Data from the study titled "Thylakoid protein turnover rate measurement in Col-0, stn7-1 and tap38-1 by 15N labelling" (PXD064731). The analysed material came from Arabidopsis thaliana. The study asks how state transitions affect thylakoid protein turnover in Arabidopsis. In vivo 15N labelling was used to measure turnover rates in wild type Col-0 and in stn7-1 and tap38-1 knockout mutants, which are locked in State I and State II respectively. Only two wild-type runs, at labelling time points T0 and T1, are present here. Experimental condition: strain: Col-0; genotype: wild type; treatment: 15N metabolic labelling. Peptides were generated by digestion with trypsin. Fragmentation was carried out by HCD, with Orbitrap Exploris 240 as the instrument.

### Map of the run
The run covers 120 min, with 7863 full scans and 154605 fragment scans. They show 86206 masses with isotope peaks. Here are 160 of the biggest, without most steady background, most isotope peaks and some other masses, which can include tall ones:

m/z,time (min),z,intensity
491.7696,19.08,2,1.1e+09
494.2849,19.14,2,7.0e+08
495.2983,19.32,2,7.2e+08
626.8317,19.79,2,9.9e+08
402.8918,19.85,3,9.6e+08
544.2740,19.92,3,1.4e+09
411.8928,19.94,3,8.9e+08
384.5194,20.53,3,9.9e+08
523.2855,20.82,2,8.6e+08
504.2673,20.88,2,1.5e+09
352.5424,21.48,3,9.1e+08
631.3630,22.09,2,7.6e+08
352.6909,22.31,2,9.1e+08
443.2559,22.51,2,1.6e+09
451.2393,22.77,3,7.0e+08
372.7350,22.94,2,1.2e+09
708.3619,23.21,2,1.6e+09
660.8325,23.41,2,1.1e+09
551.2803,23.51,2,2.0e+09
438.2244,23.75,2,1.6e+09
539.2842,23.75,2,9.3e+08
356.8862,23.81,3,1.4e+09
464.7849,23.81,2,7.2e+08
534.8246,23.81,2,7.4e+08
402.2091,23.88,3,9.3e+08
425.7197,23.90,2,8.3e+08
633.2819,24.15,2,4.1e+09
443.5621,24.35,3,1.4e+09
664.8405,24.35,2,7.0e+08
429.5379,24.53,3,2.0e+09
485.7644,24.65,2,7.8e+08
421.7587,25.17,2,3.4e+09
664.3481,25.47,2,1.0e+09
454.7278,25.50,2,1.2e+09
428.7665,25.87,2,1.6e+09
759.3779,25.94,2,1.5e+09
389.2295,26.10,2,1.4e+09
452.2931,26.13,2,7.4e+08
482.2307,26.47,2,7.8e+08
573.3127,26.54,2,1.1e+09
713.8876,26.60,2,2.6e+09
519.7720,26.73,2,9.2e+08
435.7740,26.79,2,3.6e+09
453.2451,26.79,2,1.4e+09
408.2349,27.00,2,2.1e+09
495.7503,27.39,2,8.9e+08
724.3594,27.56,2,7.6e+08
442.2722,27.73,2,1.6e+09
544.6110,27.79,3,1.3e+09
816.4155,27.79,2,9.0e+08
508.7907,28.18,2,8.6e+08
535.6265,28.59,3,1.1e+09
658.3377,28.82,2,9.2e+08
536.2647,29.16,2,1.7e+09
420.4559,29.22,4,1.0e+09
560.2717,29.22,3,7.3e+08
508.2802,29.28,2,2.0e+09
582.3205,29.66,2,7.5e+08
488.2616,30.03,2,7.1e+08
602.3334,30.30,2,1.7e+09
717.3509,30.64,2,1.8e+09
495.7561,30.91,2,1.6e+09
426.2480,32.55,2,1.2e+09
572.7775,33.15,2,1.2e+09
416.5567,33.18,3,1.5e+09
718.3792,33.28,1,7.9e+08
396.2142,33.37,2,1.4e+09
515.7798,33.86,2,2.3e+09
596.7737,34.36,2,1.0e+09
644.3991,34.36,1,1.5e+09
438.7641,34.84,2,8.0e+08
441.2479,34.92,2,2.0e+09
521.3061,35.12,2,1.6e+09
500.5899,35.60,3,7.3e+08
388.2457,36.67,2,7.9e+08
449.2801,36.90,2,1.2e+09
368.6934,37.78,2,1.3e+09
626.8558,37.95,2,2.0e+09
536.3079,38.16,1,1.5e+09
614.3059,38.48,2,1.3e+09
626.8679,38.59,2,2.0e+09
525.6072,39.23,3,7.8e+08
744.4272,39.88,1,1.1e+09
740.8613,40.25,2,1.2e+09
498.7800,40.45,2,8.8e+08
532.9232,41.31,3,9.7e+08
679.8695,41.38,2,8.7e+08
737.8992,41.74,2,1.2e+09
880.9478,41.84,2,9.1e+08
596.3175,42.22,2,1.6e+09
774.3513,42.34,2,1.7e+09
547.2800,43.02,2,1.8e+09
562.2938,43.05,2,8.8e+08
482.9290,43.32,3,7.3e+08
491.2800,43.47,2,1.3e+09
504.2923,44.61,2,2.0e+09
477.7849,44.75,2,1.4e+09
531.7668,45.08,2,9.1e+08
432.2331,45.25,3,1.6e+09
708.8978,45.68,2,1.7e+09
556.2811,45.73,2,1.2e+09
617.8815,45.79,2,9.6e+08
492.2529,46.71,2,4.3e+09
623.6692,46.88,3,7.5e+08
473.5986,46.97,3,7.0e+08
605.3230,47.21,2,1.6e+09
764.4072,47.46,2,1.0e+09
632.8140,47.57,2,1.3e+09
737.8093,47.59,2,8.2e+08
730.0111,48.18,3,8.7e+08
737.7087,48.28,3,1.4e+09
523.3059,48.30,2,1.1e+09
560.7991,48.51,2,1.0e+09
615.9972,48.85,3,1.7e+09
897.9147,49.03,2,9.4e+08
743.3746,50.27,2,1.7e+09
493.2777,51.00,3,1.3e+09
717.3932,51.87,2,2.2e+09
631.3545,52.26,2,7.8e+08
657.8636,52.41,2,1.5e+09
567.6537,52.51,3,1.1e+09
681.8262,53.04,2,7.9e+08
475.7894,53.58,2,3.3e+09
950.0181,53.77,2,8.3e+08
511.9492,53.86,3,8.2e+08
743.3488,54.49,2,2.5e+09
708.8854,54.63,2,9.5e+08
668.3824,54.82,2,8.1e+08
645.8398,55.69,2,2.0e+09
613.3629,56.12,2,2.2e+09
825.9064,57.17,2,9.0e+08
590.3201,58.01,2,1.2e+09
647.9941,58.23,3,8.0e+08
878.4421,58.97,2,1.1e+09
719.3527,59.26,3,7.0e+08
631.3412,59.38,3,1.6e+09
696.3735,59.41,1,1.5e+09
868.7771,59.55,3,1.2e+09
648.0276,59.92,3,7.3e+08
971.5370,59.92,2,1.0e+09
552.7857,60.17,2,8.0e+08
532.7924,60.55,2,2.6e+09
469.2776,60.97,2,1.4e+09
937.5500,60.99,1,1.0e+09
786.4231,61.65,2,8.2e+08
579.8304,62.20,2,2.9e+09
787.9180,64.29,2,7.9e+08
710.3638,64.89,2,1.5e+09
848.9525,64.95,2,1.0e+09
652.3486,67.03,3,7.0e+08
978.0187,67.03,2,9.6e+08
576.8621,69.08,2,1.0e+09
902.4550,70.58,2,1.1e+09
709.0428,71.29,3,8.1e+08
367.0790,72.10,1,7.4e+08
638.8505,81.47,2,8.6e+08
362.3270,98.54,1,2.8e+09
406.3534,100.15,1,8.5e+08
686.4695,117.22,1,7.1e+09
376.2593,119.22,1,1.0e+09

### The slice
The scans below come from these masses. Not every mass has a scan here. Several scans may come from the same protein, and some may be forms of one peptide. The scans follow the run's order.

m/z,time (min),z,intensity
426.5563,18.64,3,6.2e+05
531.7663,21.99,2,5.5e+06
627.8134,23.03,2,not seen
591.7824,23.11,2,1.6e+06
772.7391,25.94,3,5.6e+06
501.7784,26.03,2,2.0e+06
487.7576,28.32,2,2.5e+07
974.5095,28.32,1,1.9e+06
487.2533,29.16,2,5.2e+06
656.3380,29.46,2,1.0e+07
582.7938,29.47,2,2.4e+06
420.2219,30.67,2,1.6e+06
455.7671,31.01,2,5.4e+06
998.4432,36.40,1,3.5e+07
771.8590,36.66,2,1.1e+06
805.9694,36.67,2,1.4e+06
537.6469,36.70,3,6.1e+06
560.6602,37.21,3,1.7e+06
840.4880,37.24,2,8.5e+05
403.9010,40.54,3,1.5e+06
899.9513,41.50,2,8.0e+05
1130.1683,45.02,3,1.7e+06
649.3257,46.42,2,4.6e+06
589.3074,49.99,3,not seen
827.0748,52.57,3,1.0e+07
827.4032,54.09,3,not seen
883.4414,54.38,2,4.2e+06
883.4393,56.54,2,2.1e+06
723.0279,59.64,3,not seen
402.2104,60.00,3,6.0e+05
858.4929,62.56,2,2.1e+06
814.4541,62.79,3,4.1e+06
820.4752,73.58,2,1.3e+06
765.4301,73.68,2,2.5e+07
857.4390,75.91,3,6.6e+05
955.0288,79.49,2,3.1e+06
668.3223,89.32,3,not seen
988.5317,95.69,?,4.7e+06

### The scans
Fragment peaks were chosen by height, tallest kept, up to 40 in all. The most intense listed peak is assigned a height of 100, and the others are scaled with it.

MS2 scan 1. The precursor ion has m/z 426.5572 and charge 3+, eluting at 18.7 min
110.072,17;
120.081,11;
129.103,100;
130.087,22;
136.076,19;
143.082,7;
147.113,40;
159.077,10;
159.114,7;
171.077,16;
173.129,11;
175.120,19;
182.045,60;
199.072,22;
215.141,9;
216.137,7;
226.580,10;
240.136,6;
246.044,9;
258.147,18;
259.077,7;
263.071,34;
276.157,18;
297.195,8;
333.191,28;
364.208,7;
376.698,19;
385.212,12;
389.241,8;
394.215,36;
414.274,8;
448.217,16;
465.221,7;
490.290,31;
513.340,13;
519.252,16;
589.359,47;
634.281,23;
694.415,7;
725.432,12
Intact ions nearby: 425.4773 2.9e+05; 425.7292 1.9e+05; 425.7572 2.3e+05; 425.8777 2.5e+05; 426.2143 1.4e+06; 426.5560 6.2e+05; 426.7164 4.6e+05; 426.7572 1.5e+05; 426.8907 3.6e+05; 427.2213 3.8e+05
Marked peaks: 175.120 (y1); 333.191 (y3); 448.217 (y4); 519.252 (y5); 634.281 (y6); 216.137 (b2); 414.274 (b4); 513.340 (b5); 297.195 (b3-H2O)
Assignment: SKVVVMDADGTR
Reliability: almost certain

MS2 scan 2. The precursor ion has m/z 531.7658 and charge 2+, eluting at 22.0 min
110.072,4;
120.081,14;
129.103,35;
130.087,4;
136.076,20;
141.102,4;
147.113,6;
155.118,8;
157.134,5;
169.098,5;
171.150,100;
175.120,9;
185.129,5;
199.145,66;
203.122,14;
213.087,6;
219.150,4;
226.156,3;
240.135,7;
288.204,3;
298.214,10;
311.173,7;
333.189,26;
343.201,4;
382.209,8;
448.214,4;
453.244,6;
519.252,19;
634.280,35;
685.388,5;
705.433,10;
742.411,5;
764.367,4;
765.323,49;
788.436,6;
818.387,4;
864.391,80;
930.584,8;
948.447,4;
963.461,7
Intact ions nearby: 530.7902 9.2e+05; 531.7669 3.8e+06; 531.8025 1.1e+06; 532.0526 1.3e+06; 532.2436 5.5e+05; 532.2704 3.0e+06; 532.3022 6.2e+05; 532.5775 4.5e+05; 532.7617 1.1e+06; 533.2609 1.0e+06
Against scan 1, the neutral mass is about 215.13 Da lighter. Recurring here: that scan's y1, y3, y4, y5 and y6. Moved by the same mass: scan 1's b4 to 199.145 (b2 here), b5 to 298.214 (b3 here).
Marked peaks: 175.120 (y1); 333.189 (y3); 448.214 (y4); 519.252 (y5); 634.280 (y6); 765.323 (y7); 864.391 (y8); 963.461 (y9); 199.145 (b2); 298.214 (b3); 171.150 (a2)
Assignment: VVVMDADGTR
Reliability: almost certain

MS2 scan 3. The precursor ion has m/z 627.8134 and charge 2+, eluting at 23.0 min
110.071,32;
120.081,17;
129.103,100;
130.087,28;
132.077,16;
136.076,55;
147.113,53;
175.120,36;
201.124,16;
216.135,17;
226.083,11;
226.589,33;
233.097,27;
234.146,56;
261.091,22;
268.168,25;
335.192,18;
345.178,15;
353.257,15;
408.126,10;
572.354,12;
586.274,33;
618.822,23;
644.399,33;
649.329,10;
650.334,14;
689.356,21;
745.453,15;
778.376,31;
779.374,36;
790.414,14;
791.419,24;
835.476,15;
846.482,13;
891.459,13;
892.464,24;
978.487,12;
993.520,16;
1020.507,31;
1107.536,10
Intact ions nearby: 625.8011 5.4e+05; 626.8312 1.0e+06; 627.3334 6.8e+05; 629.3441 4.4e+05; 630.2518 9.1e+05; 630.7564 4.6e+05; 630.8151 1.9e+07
Marked peaks: 147.113 (y1); 234.146 (y2); 335.192 (y3); 644.399 (y6); 745.453 (y7); 846.482 (y8); 993.520 (y9); 261.091 (b2); 408.126 (b3); 129.103 (y1-H2O); 130.087 (y1-NH3); 216.135 (y2-H2O); 233.097 (a2)
Assignment: MEM(+15.99)TTPVITSK picked at isotope +1
Reliability: almost certain

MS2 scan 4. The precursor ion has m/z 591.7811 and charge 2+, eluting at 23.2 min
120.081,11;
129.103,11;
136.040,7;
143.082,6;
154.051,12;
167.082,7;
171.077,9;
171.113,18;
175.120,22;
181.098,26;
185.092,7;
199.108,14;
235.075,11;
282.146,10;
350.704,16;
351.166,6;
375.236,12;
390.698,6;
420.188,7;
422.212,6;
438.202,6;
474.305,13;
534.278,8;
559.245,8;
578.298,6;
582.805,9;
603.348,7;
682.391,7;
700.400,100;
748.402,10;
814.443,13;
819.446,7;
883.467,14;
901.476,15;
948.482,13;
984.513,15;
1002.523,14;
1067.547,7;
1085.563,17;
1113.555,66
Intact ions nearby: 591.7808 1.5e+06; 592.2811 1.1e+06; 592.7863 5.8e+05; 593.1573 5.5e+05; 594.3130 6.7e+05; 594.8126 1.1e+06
Marked peaks: 422.212 (y4); 578.298 (y6); 748.402 (y8); 819.446 (y9); 948.482 (y10); 235.075 (b2); 129.103 (y1-H2O); 171.077 (b2-CH4SO)
Assignment: SM(+15.99)EAGIGVMGSK
Reliability: highly likely

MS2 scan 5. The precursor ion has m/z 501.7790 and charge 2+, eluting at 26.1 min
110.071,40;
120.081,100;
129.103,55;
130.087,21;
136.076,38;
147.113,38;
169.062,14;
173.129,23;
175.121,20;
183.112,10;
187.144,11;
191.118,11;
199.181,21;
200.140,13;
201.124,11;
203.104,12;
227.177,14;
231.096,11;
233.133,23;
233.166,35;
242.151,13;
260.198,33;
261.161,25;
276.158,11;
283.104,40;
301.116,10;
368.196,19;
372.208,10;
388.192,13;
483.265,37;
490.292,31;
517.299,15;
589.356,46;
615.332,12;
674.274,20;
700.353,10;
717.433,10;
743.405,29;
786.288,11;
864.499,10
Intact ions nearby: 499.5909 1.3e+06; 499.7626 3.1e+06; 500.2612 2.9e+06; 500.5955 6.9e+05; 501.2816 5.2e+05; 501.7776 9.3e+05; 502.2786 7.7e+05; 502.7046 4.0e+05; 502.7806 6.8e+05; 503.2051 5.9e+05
Marked peaks: 147.113 (y1); 260.198 (y2); 490.292 (y4); 589.356 (y5); 301.116 (b3); 129.103 (y1-H2O); 130.087 (y1-NH3); 372.208 (y3-NH3); 169.062 (b2-H2O); 283.104 (b3-H2O)
Assignment: EGNIVTQ(+0.98)IK
Reliability: almost certain

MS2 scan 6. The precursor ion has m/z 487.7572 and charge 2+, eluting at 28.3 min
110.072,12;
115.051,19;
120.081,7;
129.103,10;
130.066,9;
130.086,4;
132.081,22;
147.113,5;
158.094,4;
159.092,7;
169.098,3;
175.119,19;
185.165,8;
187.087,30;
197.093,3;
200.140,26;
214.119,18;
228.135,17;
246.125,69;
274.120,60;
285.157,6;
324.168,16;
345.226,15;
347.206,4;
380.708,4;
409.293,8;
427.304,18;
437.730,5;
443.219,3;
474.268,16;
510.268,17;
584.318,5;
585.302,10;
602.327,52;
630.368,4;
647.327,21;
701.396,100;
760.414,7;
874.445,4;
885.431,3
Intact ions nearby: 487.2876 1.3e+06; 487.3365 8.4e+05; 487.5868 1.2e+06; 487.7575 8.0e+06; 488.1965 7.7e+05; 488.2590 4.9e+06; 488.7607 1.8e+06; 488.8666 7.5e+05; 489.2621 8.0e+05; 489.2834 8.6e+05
Marked peaks: 175.119 (y1); 345.226 (y3); 474.268 (y4); 602.327 (y5); 701.396 (y6); 274.120 (b2); 158.094 (y1-NH3); 584.318 (y5-H2O); 585.302 (y5-NH3); 246.125 (a2); 200.140 (int VQ-CO); 228.135 (int VQ); 159.092 (imm W)
Assignment: SWVQEGLR
Reliability: almost certain

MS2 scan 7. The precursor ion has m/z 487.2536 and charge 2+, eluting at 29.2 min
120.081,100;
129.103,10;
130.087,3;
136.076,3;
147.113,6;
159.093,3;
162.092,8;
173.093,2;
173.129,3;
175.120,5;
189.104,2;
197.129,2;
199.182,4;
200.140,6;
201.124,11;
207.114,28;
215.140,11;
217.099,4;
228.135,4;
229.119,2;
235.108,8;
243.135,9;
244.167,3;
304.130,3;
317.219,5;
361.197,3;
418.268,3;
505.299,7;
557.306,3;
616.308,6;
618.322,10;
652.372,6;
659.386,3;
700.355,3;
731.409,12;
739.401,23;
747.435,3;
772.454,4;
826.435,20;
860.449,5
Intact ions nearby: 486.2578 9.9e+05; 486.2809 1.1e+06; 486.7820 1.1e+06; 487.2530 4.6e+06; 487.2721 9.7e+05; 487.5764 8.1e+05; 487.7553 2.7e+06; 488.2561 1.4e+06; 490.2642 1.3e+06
Marked peaks: 147.113 (y1); 317.219 (y3); 418.268 (y4); 505.299 (y5); 652.372 (y6); 739.401 (y7); 826.435 (y8); 235.108 (b2); 129.103 (y1-H2O); 130.087 (y1-NH3); 201.124 (y4-NH3 2+); 361.197 (y7-H2O 2+); 217.099 (b2-H2O); 304.130 (b3-H2O); 207.114 (a2); 120.081 (imm F)
Assignment: FSSFSTGLK
Reliability: almost certain

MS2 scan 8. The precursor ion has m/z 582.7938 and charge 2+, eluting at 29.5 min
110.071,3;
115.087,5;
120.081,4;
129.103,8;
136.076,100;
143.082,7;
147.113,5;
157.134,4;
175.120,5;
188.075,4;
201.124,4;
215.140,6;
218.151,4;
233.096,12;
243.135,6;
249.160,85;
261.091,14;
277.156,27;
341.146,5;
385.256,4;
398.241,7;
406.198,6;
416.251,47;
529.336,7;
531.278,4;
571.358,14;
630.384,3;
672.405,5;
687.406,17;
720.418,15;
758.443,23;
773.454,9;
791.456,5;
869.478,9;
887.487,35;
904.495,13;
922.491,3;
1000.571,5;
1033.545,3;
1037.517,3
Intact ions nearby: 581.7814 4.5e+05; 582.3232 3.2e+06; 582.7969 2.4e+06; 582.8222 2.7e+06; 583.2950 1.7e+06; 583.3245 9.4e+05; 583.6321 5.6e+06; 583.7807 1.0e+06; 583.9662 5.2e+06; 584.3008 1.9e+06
Marked peaks: 175.120 (y1); 571.358 (y5); 672.405 (y6); 773.454 (y7); 904.495 (y8); 1033.545 (y9); 261.091 (b2); 233.096 (a2)
Assignment: MEMTTPVVTR
Reliability: highly likely
Further peaks fit a co-eluting peptide: YLEAGTLPTAK, 2+, precursor 582.32. Ions: 147.113 (y1); 218.151 (y2); 277.156 (b2); 406.198 (b3); 416.251 (y4); 529.336 (y5); 630.384 (y6); 687.406 (y7); 758.443 (y8); 887.487 (y9); 1000.571 (y10)

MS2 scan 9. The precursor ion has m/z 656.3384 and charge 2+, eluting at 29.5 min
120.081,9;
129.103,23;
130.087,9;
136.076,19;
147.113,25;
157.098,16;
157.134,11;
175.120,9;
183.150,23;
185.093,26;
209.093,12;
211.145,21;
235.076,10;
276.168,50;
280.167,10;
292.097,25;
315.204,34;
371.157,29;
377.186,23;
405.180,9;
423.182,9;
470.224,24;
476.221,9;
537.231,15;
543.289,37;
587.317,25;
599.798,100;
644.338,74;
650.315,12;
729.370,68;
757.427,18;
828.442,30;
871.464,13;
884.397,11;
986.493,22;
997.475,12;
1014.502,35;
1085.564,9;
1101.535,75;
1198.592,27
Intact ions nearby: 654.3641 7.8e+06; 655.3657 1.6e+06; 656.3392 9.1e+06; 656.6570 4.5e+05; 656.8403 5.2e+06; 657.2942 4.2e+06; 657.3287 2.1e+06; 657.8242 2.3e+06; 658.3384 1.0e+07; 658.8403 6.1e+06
Marked peaks: 147.113 (y1); 315.204 (y3); 543.289 (y6); 729.370 (y7); 828.442 (y8); 1014.502 (y10); 1101.535 (y11); 1198.592 (y12); 599.798 (y12 2+); 211.145 (b2); 997.475 (b10); 129.103 (y1-H2O); 130.087 (y1-NH3); 280.167 (b3-H2O); 183.150 (a2); 157.098 (int PS-CO); 185.093 (int PS); 371.157 (int PSGE); 470.224 (int PSGEV)
Assignment: IPSGEVWGGNPAK
Reliability: almost certain

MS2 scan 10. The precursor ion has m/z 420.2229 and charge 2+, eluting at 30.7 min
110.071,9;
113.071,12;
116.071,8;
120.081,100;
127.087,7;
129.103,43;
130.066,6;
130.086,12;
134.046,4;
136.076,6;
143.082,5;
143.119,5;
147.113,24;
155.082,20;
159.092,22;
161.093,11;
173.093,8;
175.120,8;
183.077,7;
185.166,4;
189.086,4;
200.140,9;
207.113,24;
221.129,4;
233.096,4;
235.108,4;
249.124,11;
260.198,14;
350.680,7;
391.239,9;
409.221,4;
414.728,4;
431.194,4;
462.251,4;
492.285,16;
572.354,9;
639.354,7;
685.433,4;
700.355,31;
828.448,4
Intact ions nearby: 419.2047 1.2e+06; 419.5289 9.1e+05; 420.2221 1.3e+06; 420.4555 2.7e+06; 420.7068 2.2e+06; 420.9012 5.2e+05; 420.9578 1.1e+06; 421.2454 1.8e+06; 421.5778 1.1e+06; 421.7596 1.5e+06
Marked peaks: 147.113 (y1); 260.198 (y2); 391.239 (y3); 492.285 (y4); 639.354 (y5); 129.103 (y1-H2O); 130.086 (y1-NH3); 183.077 (b2-H2O); 431.194 (b4-H2O); 173.093 (a2); 221.129 (int FT-CO); 233.096 (int TM); 249.124 (int FT); 120.081 (imm F)
Assignment: EAFTMLK
Reliability: almost certain

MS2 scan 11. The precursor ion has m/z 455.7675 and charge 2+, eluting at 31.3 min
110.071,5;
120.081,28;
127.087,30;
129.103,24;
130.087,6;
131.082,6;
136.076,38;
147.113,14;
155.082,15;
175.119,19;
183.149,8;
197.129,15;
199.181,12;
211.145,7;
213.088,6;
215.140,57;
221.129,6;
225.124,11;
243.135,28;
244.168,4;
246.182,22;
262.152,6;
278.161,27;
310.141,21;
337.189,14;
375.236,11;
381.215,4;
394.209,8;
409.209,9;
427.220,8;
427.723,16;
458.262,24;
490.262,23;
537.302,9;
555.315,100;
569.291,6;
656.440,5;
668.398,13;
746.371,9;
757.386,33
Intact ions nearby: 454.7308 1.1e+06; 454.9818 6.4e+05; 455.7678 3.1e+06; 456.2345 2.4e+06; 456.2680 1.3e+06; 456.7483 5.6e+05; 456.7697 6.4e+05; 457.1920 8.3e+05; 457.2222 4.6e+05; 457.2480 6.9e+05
Marked peaks: 147.113 (y1); 246.182 (y2); 458.262 (y4); 555.315 (y5); 278.161 (y5 2+); 668.398 (y6); 243.135 (b2); 129.103 (y1-H2O); 130.087 (y1-NH3); 537.302 (y5-H2O); 225.124 (b2-H2O); 215.140 (a2); 183.149 (int LP-CO); 211.145 (int LP); 213.088 (int PD); 310.141 (int PPD); 409.209 (int PPDV)
Assignment: ELLPPDVK
Reliability: almost certain

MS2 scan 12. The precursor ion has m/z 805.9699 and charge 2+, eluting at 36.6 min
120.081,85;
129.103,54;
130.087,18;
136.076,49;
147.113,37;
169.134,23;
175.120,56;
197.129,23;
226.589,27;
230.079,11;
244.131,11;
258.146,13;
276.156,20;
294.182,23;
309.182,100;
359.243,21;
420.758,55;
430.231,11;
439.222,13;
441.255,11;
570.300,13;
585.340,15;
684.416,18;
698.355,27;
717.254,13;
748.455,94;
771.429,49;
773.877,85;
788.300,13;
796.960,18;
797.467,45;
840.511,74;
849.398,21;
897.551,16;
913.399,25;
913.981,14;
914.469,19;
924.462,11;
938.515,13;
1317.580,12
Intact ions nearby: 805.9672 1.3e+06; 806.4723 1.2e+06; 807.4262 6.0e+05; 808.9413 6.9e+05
Marked peaks: 175.120 (y1); 359.243 (y3); 585.340 (y5); 840.511 (y7); 420.758 (y7 2+); 684.416 (y12 2+); 748.455 (y13 2+); 244.131 (b2); 430.231 (b4); 771.429 (b7); 938.515 (y8-NH3); 796.960 (prec-H2O 2+)
Assignment: DKSVLIDVRPEALR
Reliability: almost certain

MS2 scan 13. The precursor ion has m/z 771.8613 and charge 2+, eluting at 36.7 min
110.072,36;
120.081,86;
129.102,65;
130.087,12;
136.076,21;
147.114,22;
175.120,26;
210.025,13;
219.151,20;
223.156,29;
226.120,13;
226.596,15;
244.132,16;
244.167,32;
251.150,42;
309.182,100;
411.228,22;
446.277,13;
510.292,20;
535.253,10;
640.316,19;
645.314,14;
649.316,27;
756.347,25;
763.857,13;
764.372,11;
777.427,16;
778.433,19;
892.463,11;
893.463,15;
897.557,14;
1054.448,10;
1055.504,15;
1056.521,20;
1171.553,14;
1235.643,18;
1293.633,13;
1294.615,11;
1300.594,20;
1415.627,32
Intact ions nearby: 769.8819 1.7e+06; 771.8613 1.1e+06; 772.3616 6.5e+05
Marked peaks: 175.120 (y1); 446.277 (y4); 777.427 (y7); 892.463 (y8); 244.132 (b2); 226.120 (b2-H2O); 136.076 (imm Y)
Assignment: KDEDYDSMLGITR
Reliability: highly likely

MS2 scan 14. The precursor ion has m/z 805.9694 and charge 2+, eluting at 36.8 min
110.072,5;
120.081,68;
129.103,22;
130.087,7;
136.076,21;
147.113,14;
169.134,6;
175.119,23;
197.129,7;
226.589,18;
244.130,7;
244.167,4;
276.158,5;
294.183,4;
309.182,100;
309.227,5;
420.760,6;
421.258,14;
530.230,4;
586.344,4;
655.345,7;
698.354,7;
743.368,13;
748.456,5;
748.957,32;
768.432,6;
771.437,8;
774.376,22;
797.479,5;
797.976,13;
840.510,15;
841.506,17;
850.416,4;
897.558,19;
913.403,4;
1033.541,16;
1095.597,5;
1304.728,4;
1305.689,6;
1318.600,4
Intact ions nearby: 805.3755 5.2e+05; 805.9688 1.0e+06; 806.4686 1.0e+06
Same precursor as scan 12 and at about the same time. The peaks in common include that scan's b2, b7, y1, y7, y7 2+ and y13 2+.
Marked peaks: 175.119 (y1); 840.510 (y7); 420.760 (y7 2+); 748.456 (y13 2+); 244.130 (b2); 771.437 (b7)
Assignment: DKSVLIDVRPEALR
Reliability: highly likely

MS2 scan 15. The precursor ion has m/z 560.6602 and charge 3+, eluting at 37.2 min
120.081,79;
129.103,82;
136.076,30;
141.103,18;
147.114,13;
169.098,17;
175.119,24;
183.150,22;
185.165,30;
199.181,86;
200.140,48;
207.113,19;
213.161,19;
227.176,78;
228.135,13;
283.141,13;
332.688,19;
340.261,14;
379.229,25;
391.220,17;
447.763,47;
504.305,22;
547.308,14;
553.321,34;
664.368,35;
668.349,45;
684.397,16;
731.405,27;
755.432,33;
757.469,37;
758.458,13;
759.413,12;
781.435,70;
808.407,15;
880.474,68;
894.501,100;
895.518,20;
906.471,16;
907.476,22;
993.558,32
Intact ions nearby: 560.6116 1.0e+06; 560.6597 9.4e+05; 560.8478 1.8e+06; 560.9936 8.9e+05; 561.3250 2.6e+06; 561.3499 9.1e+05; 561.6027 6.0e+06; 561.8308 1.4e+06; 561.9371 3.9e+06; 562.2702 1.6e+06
Marked peaks: 147.114 (y1); 547.308 (y5); 379.229 (y7 2+); 684.397 (b6); 755.432 (b7); 129.103 (y1-H2O)
Assignment: KEEILAAPAPIVAETK
Reliability: highly likely

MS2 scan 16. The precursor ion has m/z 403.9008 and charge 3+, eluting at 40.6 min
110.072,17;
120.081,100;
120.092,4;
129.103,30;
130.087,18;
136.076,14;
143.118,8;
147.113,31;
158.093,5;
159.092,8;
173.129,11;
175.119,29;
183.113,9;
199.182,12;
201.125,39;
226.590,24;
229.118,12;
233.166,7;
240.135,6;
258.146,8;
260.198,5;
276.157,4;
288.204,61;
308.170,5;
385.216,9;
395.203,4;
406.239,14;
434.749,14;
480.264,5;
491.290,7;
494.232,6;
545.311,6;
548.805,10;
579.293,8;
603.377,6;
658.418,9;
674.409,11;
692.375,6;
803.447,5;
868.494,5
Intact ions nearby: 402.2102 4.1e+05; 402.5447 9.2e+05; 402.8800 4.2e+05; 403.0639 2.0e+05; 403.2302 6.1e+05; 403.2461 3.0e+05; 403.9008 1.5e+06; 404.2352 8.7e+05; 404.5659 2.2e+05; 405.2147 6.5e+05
Marked peaks: 147.113 (y1); 276.157 (y2); 603.377 (y5); 674.409 (y6); 406.239 (y7 2+); 868.494 (y8); 434.749 (y8 2+); 491.290 (y9 2+); 548.805 (y10 2+); 229.118 (b2); 129.103 (y1-H2O); 130.087 (y1-NH3); 258.146 (y2-H2O); 803.447 (b8-H2O); 201.125 (a2); 308.170 (int LGH); 110.072 (imm H)
Assignment: LDLGHALTLEK
Reliability: almost certain

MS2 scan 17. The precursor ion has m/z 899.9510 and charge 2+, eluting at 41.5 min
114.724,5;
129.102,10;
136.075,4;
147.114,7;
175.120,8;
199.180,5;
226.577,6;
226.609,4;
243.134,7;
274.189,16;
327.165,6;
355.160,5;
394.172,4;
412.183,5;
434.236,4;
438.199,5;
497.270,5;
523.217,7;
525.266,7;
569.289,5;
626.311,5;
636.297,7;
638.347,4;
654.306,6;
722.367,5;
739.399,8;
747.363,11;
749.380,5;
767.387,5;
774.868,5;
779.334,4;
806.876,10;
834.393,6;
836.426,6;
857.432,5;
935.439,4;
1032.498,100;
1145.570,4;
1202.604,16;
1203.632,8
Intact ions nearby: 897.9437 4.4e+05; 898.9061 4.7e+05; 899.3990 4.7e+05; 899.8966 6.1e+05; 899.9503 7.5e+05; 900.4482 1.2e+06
Marked peaks: 175.120 (y1); 274.189 (y2); 747.363 (y7); 834.393 (y8); 935.439 (y9); 1032.498 (y10); 1145.570 (y11); 1202.604 (y12); 243.134 (b2); 654.306 (b7); 767.387 (b8); 636.297 (b7-H2O); 749.380 (b8-H2O); 626.311 (a7); 739.399 (a8); 355.160 (int TN(-17.03)GV)
Assignment: LETN(-17.03)GVGLPTSPSSSDVR
Reliability: more likely than not

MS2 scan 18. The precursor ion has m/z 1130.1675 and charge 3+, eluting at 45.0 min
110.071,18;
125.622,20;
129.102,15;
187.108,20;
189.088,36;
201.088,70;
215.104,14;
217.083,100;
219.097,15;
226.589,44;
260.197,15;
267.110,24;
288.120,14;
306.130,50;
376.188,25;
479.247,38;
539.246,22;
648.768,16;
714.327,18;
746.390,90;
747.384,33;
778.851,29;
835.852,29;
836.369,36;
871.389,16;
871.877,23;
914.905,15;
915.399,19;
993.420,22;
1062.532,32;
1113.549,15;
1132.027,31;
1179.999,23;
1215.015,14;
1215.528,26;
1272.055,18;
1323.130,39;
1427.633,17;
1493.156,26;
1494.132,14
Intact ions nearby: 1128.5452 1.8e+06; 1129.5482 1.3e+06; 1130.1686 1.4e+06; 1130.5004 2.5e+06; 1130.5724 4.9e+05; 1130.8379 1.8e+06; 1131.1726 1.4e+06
Marked peaks: 219.097 (y2); 306.130 (y3); 267.110 (b2); 1427.633 (b13); 714.327 (b13 2+); 835.852 (b15 2+); 871.389 (b16 2+); 914.905 (b17 2+); 1215.015 (b23 2+); 201.088 (y2-H2O); 288.120 (y3-H2O); 993.420 (b9-H2O); 648.768 (b12-H2O 2+); 110.071 (imm H); 915.399 (b17 2+ iso1)
Assignment: HESKPSDETSESLQDASSSPEEALNNVDVSEA
Reliability: highly likely

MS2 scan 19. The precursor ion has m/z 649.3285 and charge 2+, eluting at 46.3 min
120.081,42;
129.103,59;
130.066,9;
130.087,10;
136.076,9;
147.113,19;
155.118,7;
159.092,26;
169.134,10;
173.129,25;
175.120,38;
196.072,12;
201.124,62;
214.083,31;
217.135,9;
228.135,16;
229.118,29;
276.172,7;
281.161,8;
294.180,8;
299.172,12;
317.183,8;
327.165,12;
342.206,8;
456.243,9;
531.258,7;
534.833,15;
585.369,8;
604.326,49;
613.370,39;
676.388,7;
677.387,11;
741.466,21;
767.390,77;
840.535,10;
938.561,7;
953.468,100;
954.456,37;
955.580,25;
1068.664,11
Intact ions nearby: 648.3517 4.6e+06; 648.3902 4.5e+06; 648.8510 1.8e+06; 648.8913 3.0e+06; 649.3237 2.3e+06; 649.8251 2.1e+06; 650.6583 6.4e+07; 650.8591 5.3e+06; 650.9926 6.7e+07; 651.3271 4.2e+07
Marked peaks: 175.120 (y1); 604.326 (y5); 767.390 (y6); 953.468 (y7); 531.258 (b5); 214.083 (b3-H2O); 327.165 (b4-H2O); 136.076 (imm Y); 159.092 (imm W)
Assignment: GSSIWYGC(+57.02)VLR
Reliability: highly likely
Further peaks fit a co-eluting peptide: DIINVKPLIDR, 2+, precursor 648.39. Ions: 229.118 (b2); 342.206 (b3); 613.370 (y5); 741.466 (y6); 840.535 (y7)

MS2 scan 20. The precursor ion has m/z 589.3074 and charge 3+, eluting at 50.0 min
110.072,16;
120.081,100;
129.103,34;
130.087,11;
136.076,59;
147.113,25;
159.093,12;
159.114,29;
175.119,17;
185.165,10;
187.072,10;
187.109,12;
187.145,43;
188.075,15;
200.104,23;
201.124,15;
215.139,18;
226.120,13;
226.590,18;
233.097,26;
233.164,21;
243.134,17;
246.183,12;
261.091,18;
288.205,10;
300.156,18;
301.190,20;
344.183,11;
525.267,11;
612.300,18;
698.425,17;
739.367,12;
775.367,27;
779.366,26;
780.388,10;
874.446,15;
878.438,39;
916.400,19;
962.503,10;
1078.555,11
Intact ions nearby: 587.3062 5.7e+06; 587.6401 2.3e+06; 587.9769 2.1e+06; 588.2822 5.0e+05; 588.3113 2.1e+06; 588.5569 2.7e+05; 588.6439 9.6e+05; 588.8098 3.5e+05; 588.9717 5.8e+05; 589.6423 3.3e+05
Marked peaks: 147.113 (y1); 525.267 (y5); 612.300 (y6); 775.367 (y7); 874.446 (y8); 739.367 (y14 2+); 187.109 (b2); 129.103 (y1-H2O); 130.087 (y1-NH3); 201.124 (y2-NH3); 159.114 (a2); 120.081 (imm F); 136.076 (imm Y)
Assignment: SVTNGVSFVVYSYGSAK picked at isotope +1
Reliability: highly likely
Also possible: SVTN(+0.98)GVSFVVYSYGSAK (less likely)

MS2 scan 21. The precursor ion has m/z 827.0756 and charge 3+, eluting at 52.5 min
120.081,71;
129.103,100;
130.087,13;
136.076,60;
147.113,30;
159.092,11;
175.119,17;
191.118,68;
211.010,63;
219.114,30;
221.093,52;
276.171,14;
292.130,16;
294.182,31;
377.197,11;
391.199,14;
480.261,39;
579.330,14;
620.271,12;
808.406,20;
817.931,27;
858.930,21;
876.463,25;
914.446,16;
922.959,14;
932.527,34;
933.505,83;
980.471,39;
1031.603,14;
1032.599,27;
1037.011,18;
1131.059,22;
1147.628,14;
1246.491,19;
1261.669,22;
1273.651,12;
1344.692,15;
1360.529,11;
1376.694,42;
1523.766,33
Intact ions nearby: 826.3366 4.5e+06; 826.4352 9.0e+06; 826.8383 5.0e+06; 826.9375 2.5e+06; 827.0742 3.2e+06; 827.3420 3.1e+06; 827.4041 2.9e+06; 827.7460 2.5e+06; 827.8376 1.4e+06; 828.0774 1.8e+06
Marked peaks: 147.113 (y1); 1273.651 (y12); 1344.692 (y13); 808.406 (y16 2+); 858.930 (y17 2+); 922.959 (y18 2+); 980.471 (y19 2+); 1037.011 (y20 2+); 1131.059 (y22 2+); 219.114 (b2); 129.103 (y1-H2O); 130.087 (y1-NH3); 914.446 (y18-NH3 2+); 191.118 (a2); 391.199 (int DKF); 120.081 (imm F)
Assignment: AFSTLDQTGDVAGDKFSSFSTGLK
Reliability: highly likely

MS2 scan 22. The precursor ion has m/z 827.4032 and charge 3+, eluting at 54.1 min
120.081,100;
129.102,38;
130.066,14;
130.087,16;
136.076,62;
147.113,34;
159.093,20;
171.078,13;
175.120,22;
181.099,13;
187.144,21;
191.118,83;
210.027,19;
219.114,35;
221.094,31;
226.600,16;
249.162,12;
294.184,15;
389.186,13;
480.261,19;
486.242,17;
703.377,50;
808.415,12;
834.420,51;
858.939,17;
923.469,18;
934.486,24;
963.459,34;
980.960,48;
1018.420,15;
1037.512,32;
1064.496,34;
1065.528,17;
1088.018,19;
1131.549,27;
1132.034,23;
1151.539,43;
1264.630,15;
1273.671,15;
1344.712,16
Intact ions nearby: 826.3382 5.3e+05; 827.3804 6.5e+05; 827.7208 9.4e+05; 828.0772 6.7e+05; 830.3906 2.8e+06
Against scan 21, this peptide measures about 0.98 Da heavier. Recurring here: that scan's b2, y1, y12, y13, y16 2+ and y17 2+. Shifted by that mass, divided by the ion's charge: that scan's y18 2+ to 923.469, y19 2+ to 980.960, y20 2+ to 1037.512, y22 2+ to 1131.549.
Marked peaks: 147.113 (y1); 1273.671 (y12); 1344.712 (y13); 808.415 (y16 2+); 858.939 (y17 2+); 923.469 (y18 2+); 980.960 (y19 2+); 1037.512 (y20 2+); 1088.018 (y21 2+); 1131.549 (y22 2+); 219.114 (b2); 129.102 (y1-H2O); 130.087 (y1-NH3); 389.186 (b4-H2O); 191.118 (a2); 120.081 (imm F)
Assignment: AFSTLDQ(+0.98)TGDVAGDKFSSFSTGLK
Reliability: highly likely

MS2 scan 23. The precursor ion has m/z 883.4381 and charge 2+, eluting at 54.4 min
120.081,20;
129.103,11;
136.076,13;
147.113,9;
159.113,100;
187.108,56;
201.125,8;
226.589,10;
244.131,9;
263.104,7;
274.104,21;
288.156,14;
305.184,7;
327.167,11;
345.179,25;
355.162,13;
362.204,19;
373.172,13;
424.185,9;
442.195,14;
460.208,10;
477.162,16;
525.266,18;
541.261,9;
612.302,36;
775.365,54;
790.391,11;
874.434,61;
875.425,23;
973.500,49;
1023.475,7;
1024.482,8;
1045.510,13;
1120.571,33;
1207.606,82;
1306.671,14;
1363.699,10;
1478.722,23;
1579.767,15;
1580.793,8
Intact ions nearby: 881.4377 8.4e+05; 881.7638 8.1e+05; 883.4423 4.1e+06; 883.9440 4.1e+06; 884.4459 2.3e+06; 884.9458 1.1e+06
Marked peaks: 147.113 (y1); 305.184 (y3); 362.204 (y4); 525.266 (y5); 612.302 (y6); 775.365 (y7); 874.434 (y8); 973.500 (y9); 1120.571 (y10); 1207.606 (y11); 1306.671 (y12); 1363.699 (y13); 1478.722 (y14); 1579.767 (y15); 790.391 (y15 2+); 187.108 (b2); 288.156 (b3); 460.208 (b5); 129.103 (y1-H2O); 201.125 (y2-NH3); 345.179 (y4-NH3); 442.195 (b5-H2O); 541.261 (b6-H2O); 875.425 (b9-NH3); 159.113 (a2); 244.131 (int GVS); 274.104 (int TN(+0.98)G); 373.172 (int VTN(+0.98)G); 120.081 (imm F); 136.076 (imm Y)
Assignment: SVTN(+0.98)GVSFVVYSYGSAK
Reliability: almost certain

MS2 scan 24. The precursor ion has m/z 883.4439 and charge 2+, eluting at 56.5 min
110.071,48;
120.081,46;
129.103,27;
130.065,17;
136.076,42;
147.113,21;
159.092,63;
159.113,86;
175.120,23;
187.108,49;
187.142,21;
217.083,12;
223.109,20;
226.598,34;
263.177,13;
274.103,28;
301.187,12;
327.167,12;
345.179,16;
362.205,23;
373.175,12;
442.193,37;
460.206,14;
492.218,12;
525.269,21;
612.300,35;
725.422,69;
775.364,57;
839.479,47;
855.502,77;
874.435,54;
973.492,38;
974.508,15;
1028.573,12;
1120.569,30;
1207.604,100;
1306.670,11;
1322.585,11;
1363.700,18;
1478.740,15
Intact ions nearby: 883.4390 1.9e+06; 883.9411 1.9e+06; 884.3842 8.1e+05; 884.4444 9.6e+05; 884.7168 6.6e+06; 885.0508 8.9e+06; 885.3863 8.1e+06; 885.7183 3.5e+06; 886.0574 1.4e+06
Same precursor as scan 23, but 2 min later. Shared peaks include scan 23's y6, y7, y8, y9, y10, y11, y12 and y13.
Marked peaks: 147.113 (y1); 362.205 (y4); 525.269 (y5); 612.300 (y6); 775.364 (y7); 874.435 (y8); 973.492 (y9); 1120.569 (y10); 1207.604 (y11); 1306.670 (y12); 1363.700 (y13); 187.108 (b2); 460.206 (b5); 129.103 (y1-H2O); 345.179 (y4-NH3); 442.193 (b5-H2O); 159.113 (a2); 217.083 (int TN(+0.98)); 274.103 (int TN(+0.98)G); 373.175 (int VTN(+0.98)G); 120.081 (imm F); 136.076 (imm Y)
Assignment: SVTN(+0.98)GVSFVVYSYGSAK
Reliability: almost certain

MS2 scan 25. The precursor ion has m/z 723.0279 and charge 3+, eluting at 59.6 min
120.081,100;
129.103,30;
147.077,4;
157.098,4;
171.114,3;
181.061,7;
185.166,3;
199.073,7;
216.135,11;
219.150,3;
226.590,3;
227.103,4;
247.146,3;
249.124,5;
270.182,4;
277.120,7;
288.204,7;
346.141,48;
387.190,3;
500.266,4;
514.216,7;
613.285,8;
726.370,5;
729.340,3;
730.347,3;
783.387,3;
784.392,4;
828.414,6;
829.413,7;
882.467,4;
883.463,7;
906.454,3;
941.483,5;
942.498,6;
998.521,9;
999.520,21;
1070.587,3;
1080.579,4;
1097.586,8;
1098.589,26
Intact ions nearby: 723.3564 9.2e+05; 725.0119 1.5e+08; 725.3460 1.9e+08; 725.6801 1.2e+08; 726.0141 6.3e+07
Marked peaks: no ion series assigned
Assignment: unknown

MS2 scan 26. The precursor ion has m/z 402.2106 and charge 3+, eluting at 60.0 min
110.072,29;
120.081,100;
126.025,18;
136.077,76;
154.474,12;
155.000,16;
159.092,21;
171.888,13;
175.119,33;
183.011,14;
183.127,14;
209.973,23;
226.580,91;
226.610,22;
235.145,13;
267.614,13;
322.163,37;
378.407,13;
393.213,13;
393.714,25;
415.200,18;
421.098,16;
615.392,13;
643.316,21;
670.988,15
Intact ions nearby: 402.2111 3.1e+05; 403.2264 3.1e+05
Marked peaks: 175.119 (y1); 415.200 (b3); 643.316 (b5); 159.092 (imm W)
Assignment: WIDEVRTER picked at isotope +1
Reliability: less likely

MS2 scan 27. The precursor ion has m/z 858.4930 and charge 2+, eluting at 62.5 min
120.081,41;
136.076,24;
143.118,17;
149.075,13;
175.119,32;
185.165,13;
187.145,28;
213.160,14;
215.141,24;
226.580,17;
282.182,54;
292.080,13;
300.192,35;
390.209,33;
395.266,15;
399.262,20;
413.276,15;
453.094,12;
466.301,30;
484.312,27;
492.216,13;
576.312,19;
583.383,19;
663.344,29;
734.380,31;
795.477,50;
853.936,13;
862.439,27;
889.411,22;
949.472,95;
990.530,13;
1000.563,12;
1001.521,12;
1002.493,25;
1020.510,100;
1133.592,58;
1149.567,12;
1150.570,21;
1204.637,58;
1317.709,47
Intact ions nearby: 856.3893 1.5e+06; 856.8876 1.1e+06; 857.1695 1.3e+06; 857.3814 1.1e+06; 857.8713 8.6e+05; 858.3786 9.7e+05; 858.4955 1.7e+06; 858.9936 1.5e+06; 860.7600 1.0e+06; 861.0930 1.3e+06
Marked peaks: 175.119 (y1); 390.209 (y3); 576.312 (y5); 663.344 (y6); 734.380 (y7); 862.439 (y8); 949.472 (y9); 1020.510 (y10); 1133.592 (y11); 1204.637 (y12); 1317.709 (y13); 300.192 (b3); 399.262 (b4); 583.383 (b6); 1002.493 (y10-H2O); 282.182 (b3-H2O); 185.165 (int LV-CO); 213.160 (int LV); 413.276 (int SLVL)
Assignment: VSLVLALASQASSVSQR
Reliability: almost certain

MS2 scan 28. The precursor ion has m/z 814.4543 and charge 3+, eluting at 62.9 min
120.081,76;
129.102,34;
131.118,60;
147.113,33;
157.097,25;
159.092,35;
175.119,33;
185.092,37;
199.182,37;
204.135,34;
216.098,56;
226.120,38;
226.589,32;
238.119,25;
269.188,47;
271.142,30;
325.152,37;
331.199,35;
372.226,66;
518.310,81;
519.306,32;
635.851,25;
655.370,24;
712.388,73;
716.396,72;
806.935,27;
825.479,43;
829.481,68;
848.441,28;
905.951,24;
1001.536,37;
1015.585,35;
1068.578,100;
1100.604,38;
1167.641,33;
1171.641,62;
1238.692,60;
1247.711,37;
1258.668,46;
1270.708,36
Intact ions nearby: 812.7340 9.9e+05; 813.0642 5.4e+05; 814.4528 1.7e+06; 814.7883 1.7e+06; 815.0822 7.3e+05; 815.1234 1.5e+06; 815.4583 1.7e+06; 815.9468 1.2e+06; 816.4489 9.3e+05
Marked peaks: 147.113 (y1); 204.135 (y2); 716.396 (y7); 829.481 (y8); 1015.585 (y10); 1270.708 (y13); 635.851 (y13 2+); 185.092 (b2); 1001.536 (b9); 1100.604 (b10); 1171.641 (b11); 806.935 (b16 2+); 129.102 (y1-H2O); 157.097 (a2); 120.081 (imm F)
Assignment: SPLVDKDVFVAPSASVIGDVQIGK
Reliability: highly likely

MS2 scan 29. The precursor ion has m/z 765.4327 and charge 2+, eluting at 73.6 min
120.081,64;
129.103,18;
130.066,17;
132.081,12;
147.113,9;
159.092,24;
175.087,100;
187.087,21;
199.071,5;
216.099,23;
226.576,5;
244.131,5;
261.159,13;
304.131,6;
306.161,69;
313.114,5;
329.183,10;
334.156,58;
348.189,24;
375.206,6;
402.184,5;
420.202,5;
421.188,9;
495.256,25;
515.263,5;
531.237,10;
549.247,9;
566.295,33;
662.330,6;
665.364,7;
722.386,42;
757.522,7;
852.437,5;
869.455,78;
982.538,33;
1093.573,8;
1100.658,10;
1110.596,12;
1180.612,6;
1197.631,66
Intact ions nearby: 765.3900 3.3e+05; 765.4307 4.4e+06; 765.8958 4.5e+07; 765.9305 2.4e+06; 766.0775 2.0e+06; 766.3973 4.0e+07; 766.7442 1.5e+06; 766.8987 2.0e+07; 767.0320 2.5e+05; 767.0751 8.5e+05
Marked peaks: 147.113 (y1); 757.522 (y7); 1100.658 (y10); 129.103 (y1-H2O); 313.114 (b4-H2O)
Assignment: GGSEVDDILTAVIIK
Reliability: about even
Further peaks fit a co-eluting peptide: FWSQIFGVAFSNK, 2+, precursor 765.89. Ions: 334.156 (b2); 348.189 (y3); 421.188 (b3); 495.256 (y4); 549.247 (b4); 566.295 (y5); 662.330 (b5); 665.364 (y6); 722.386 (y7); 869.455 (y8); 982.538 (y9); 1110.596 (y10); 1197.631 (y11)

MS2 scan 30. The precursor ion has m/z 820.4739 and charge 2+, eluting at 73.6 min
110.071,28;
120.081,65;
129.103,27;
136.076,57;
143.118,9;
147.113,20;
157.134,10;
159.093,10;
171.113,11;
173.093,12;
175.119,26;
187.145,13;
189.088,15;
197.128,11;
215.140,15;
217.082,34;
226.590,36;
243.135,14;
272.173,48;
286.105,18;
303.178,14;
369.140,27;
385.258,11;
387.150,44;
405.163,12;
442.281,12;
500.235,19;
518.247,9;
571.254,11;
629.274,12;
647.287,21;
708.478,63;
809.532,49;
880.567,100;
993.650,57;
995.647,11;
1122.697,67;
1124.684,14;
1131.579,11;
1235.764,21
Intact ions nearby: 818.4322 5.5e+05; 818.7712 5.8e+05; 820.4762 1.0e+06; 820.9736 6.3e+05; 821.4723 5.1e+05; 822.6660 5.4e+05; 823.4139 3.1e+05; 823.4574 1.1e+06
Marked peaks: 175.119 (y1); 272.173 (y2); 385.258 (y3); 708.478 (y6); 809.532 (y7); 880.567 (y8); 993.650 (y9); 1122.697 (y10); 1235.764 (y11); 217.082 (b2); 405.163 (b4); 518.247 (b5); 647.287 (b6); 286.105 (b3-H2O); 387.150 (b4-H2O); 500.235 (b5-H2O); 629.274 (b6-H2O); 189.088 (a2); 173.093 (int AT); 187.145 (int TL-CO); 197.128 (int TL-H2O); 215.140 (int TL); 243.135 (int LE)
Assignment: DTSTLEIATPILIPR
Reliability: almost certain

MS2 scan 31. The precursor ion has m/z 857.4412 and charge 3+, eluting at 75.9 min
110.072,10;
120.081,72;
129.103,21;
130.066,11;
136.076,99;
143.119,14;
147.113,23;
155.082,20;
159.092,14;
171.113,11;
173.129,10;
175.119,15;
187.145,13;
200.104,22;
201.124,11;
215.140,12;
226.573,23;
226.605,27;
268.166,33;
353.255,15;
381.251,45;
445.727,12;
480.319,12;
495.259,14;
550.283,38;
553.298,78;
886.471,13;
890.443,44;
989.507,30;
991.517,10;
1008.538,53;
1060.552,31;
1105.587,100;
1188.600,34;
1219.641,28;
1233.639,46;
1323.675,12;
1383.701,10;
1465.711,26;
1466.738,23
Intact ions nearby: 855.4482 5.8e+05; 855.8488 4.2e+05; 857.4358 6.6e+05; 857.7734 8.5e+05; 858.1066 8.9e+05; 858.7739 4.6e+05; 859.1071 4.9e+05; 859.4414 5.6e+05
Marked peaks: 175.119 (y1); 550.283 (y4); 1008.538 (y8); 1105.587 (y9); 553.298 (y9 2+); 1219.641 (y10); 890.443 (b8); 445.727 (b8 2+); 989.507 (b9); 495.259 (b9 2+); 1060.552 (b10); 1188.600 (b11); 1465.711 (b13); 991.517 (y8-NH3); 120.081 (b2-NH3 2+); 143.119 (int VA-CO); 171.113 (int VA); 187.145 (int TL-CO); 200.104 (int AQ); 215.140 (int TL); 136.076 (imm Y)
Assignment: VRDGVSFEVAQYNPPFTLPFMR
Reliability: highly likely

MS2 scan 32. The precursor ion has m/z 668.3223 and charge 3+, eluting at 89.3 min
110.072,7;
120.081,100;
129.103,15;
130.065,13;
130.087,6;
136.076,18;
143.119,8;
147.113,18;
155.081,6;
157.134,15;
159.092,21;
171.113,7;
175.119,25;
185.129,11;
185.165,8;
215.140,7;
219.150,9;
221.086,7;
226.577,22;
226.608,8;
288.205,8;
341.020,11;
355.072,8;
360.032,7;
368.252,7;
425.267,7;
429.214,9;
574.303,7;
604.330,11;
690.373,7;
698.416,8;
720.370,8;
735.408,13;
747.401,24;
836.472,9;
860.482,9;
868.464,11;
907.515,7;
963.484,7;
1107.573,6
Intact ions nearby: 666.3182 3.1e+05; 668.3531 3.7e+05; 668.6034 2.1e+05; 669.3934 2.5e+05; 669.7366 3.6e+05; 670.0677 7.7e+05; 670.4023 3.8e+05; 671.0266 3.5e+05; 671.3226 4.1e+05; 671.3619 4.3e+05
Marked peaks: 175.119 (y1); 690.373 (y6); 747.401 (y7); 860.482 (y8); 120.081 (imm F); 159.092 (imm W)
Assignment: IDWDAFC(+57.02)SFLGSSIVER picked at isotope +1
Reliability: highly likely

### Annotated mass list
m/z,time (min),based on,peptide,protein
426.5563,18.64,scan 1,SKVVVMDADGTR,hypothetical protein (A0A7G2ESL0)
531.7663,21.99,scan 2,VVVMDADGTR,hypothetical protein (A0A7G2ESL0)
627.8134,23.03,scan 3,MEM(+15.99)TTPVITSK picked at isotope +1,At3g10130
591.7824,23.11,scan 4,SM(+15.99)EAGIGVMGSK,RPL3A
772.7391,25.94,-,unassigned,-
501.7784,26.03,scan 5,EGNIVTQ(+0.98)IK,RPL3A
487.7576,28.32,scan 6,SWVQEGLR,hypothetical protein (A0A7G2ESL0)
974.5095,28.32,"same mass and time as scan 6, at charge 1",SWVQEGLR,hypothetical protein (A0A7G2ESL0)
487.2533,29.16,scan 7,FSSFSTGLK,hypothetical protein (A0A7G2ESL0)
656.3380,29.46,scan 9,IPSGEVWGGNPAK,GAMMACA2 (or a close relative)
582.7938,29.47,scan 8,MEMTTPVVTR,At3g10130
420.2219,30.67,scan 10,EAFTMLK,PATL2
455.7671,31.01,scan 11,ELLPPDVK,hypothetical protein (A0A7G2ESL0)
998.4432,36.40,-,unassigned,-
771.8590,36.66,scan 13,KDEDYDSMLGITR,GAMMACA2
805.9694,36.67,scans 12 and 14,DKSVLIDVRPEALR,hypothetical protein (A0A7G2ESL0)
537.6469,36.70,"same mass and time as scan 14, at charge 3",DKSVLIDVRPEALR,hypothetical protein (A0A7G2ESL0)
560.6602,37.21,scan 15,KEEILAAPAPIVAETK,PATL2
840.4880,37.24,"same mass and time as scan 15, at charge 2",KEEILAAPAPIVAETK,PATL2
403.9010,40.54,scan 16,LDLGHALTLEK,ECHIA
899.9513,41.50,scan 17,LETN(-17.03)GVGLPTSPSSSDVR (uncertain),"hypothetical protein (A0A7G2ESL0), if the peptide is right"
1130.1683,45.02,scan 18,HESKPSDETSESLQDASSSPEEALNNVDVSEA,hypothetical protein (A0A7G2ESL0)
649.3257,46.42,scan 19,GSSIWYGC(+57.02)VLR,GAMMACA2 (or a close relative)
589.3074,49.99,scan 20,SVTNGVSFVVYSYGSAK picked at isotope +1,hypothetical protein (A0A7G2ESL0)
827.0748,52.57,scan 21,AFSTLDQTGDVAGDKFSSFSTGLK,hypothetical protein (A0A7G2ESL0)
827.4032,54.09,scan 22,AFSTLDQ(+0.98)TGDVAGDKFSSFSTGLK,hypothetical protein (A0A7G2ESL0)
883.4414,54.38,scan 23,SVTN(+0.98)GVSFVVYSYGSAK,hypothetical protein (A0A7G2ESL0)
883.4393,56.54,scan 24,SVTN(+0.98)GVSFVVYSYGSAK,hypothetical protein (A0A7G2ESL0)
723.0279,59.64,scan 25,unassigned,-
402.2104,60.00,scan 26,WIDEVRTER picked at isotope +1 (only a guess),"RABH1B, if the peptide is right"
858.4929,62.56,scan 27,VSLVLALASQASSVSQR,At3g10130
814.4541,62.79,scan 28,SPLVDKDVFVAPSASVIGDVQIGK,GAMMACA2
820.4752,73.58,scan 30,DTSTLEIATPILIPR,hypothetical protein (A0A7G2ESW9)
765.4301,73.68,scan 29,GGSEVDDILTAVIIK (uncertain),"hypothetical protein (A0A7G2ESL0), if the peptide is right"
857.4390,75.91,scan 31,VRDGVSFEVAQYNPPFTLPFMR,At3g10130
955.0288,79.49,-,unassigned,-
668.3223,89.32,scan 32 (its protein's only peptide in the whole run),IDWDAFC(+57.02)SFLGSSIVER picked at isotope +1,GEBP (rests on one peptide)
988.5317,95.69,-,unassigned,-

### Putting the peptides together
- Scans 1, 2, 6, 7, 11, 12, 14, 18, 20, 21, 22, 23 and 24: 9 peptides of hypothetical protein (AT9943_LOCUS14067, A0A7G2ESL0). These scans cover residues 222-245, 269-293, 378-391, 448-459, 484-491 and 620-651 of its 717 residues. Scans 17 and 29 may belong here too.
- Scans 3, 8, 27 and 31: 4 peptides of Heme-binding-like protein At3g10130, chloroplastic (At3g10130, Q9SR77). These scans cover residues 64-80, 175-184, 193-203 and 275-296 of its 309 residues.
- Scans 4 and 5: 2 peptides of Large ribosomal subunit protein uL3c (RPL3A, Q9SKX4). These scans cover residues 51-62 and 85-93 of its 271 residues.
- Scans 9, 13, 19 and 28: 4 peptides of Gamma carbonic anhydrase 2, mitochondrial (GAMMACA2, Q9C6B3). These scans cover residues 52-86, 175-187 and 238-250 of its 278 residues. 2 of the peptides could also come from a close relative.
- Scans 10 and 15: 2 peptides of Patellin-2 (PATL2, Q56ZI2). These scans cover residues 171-186 and 381-387 of its 683 residues.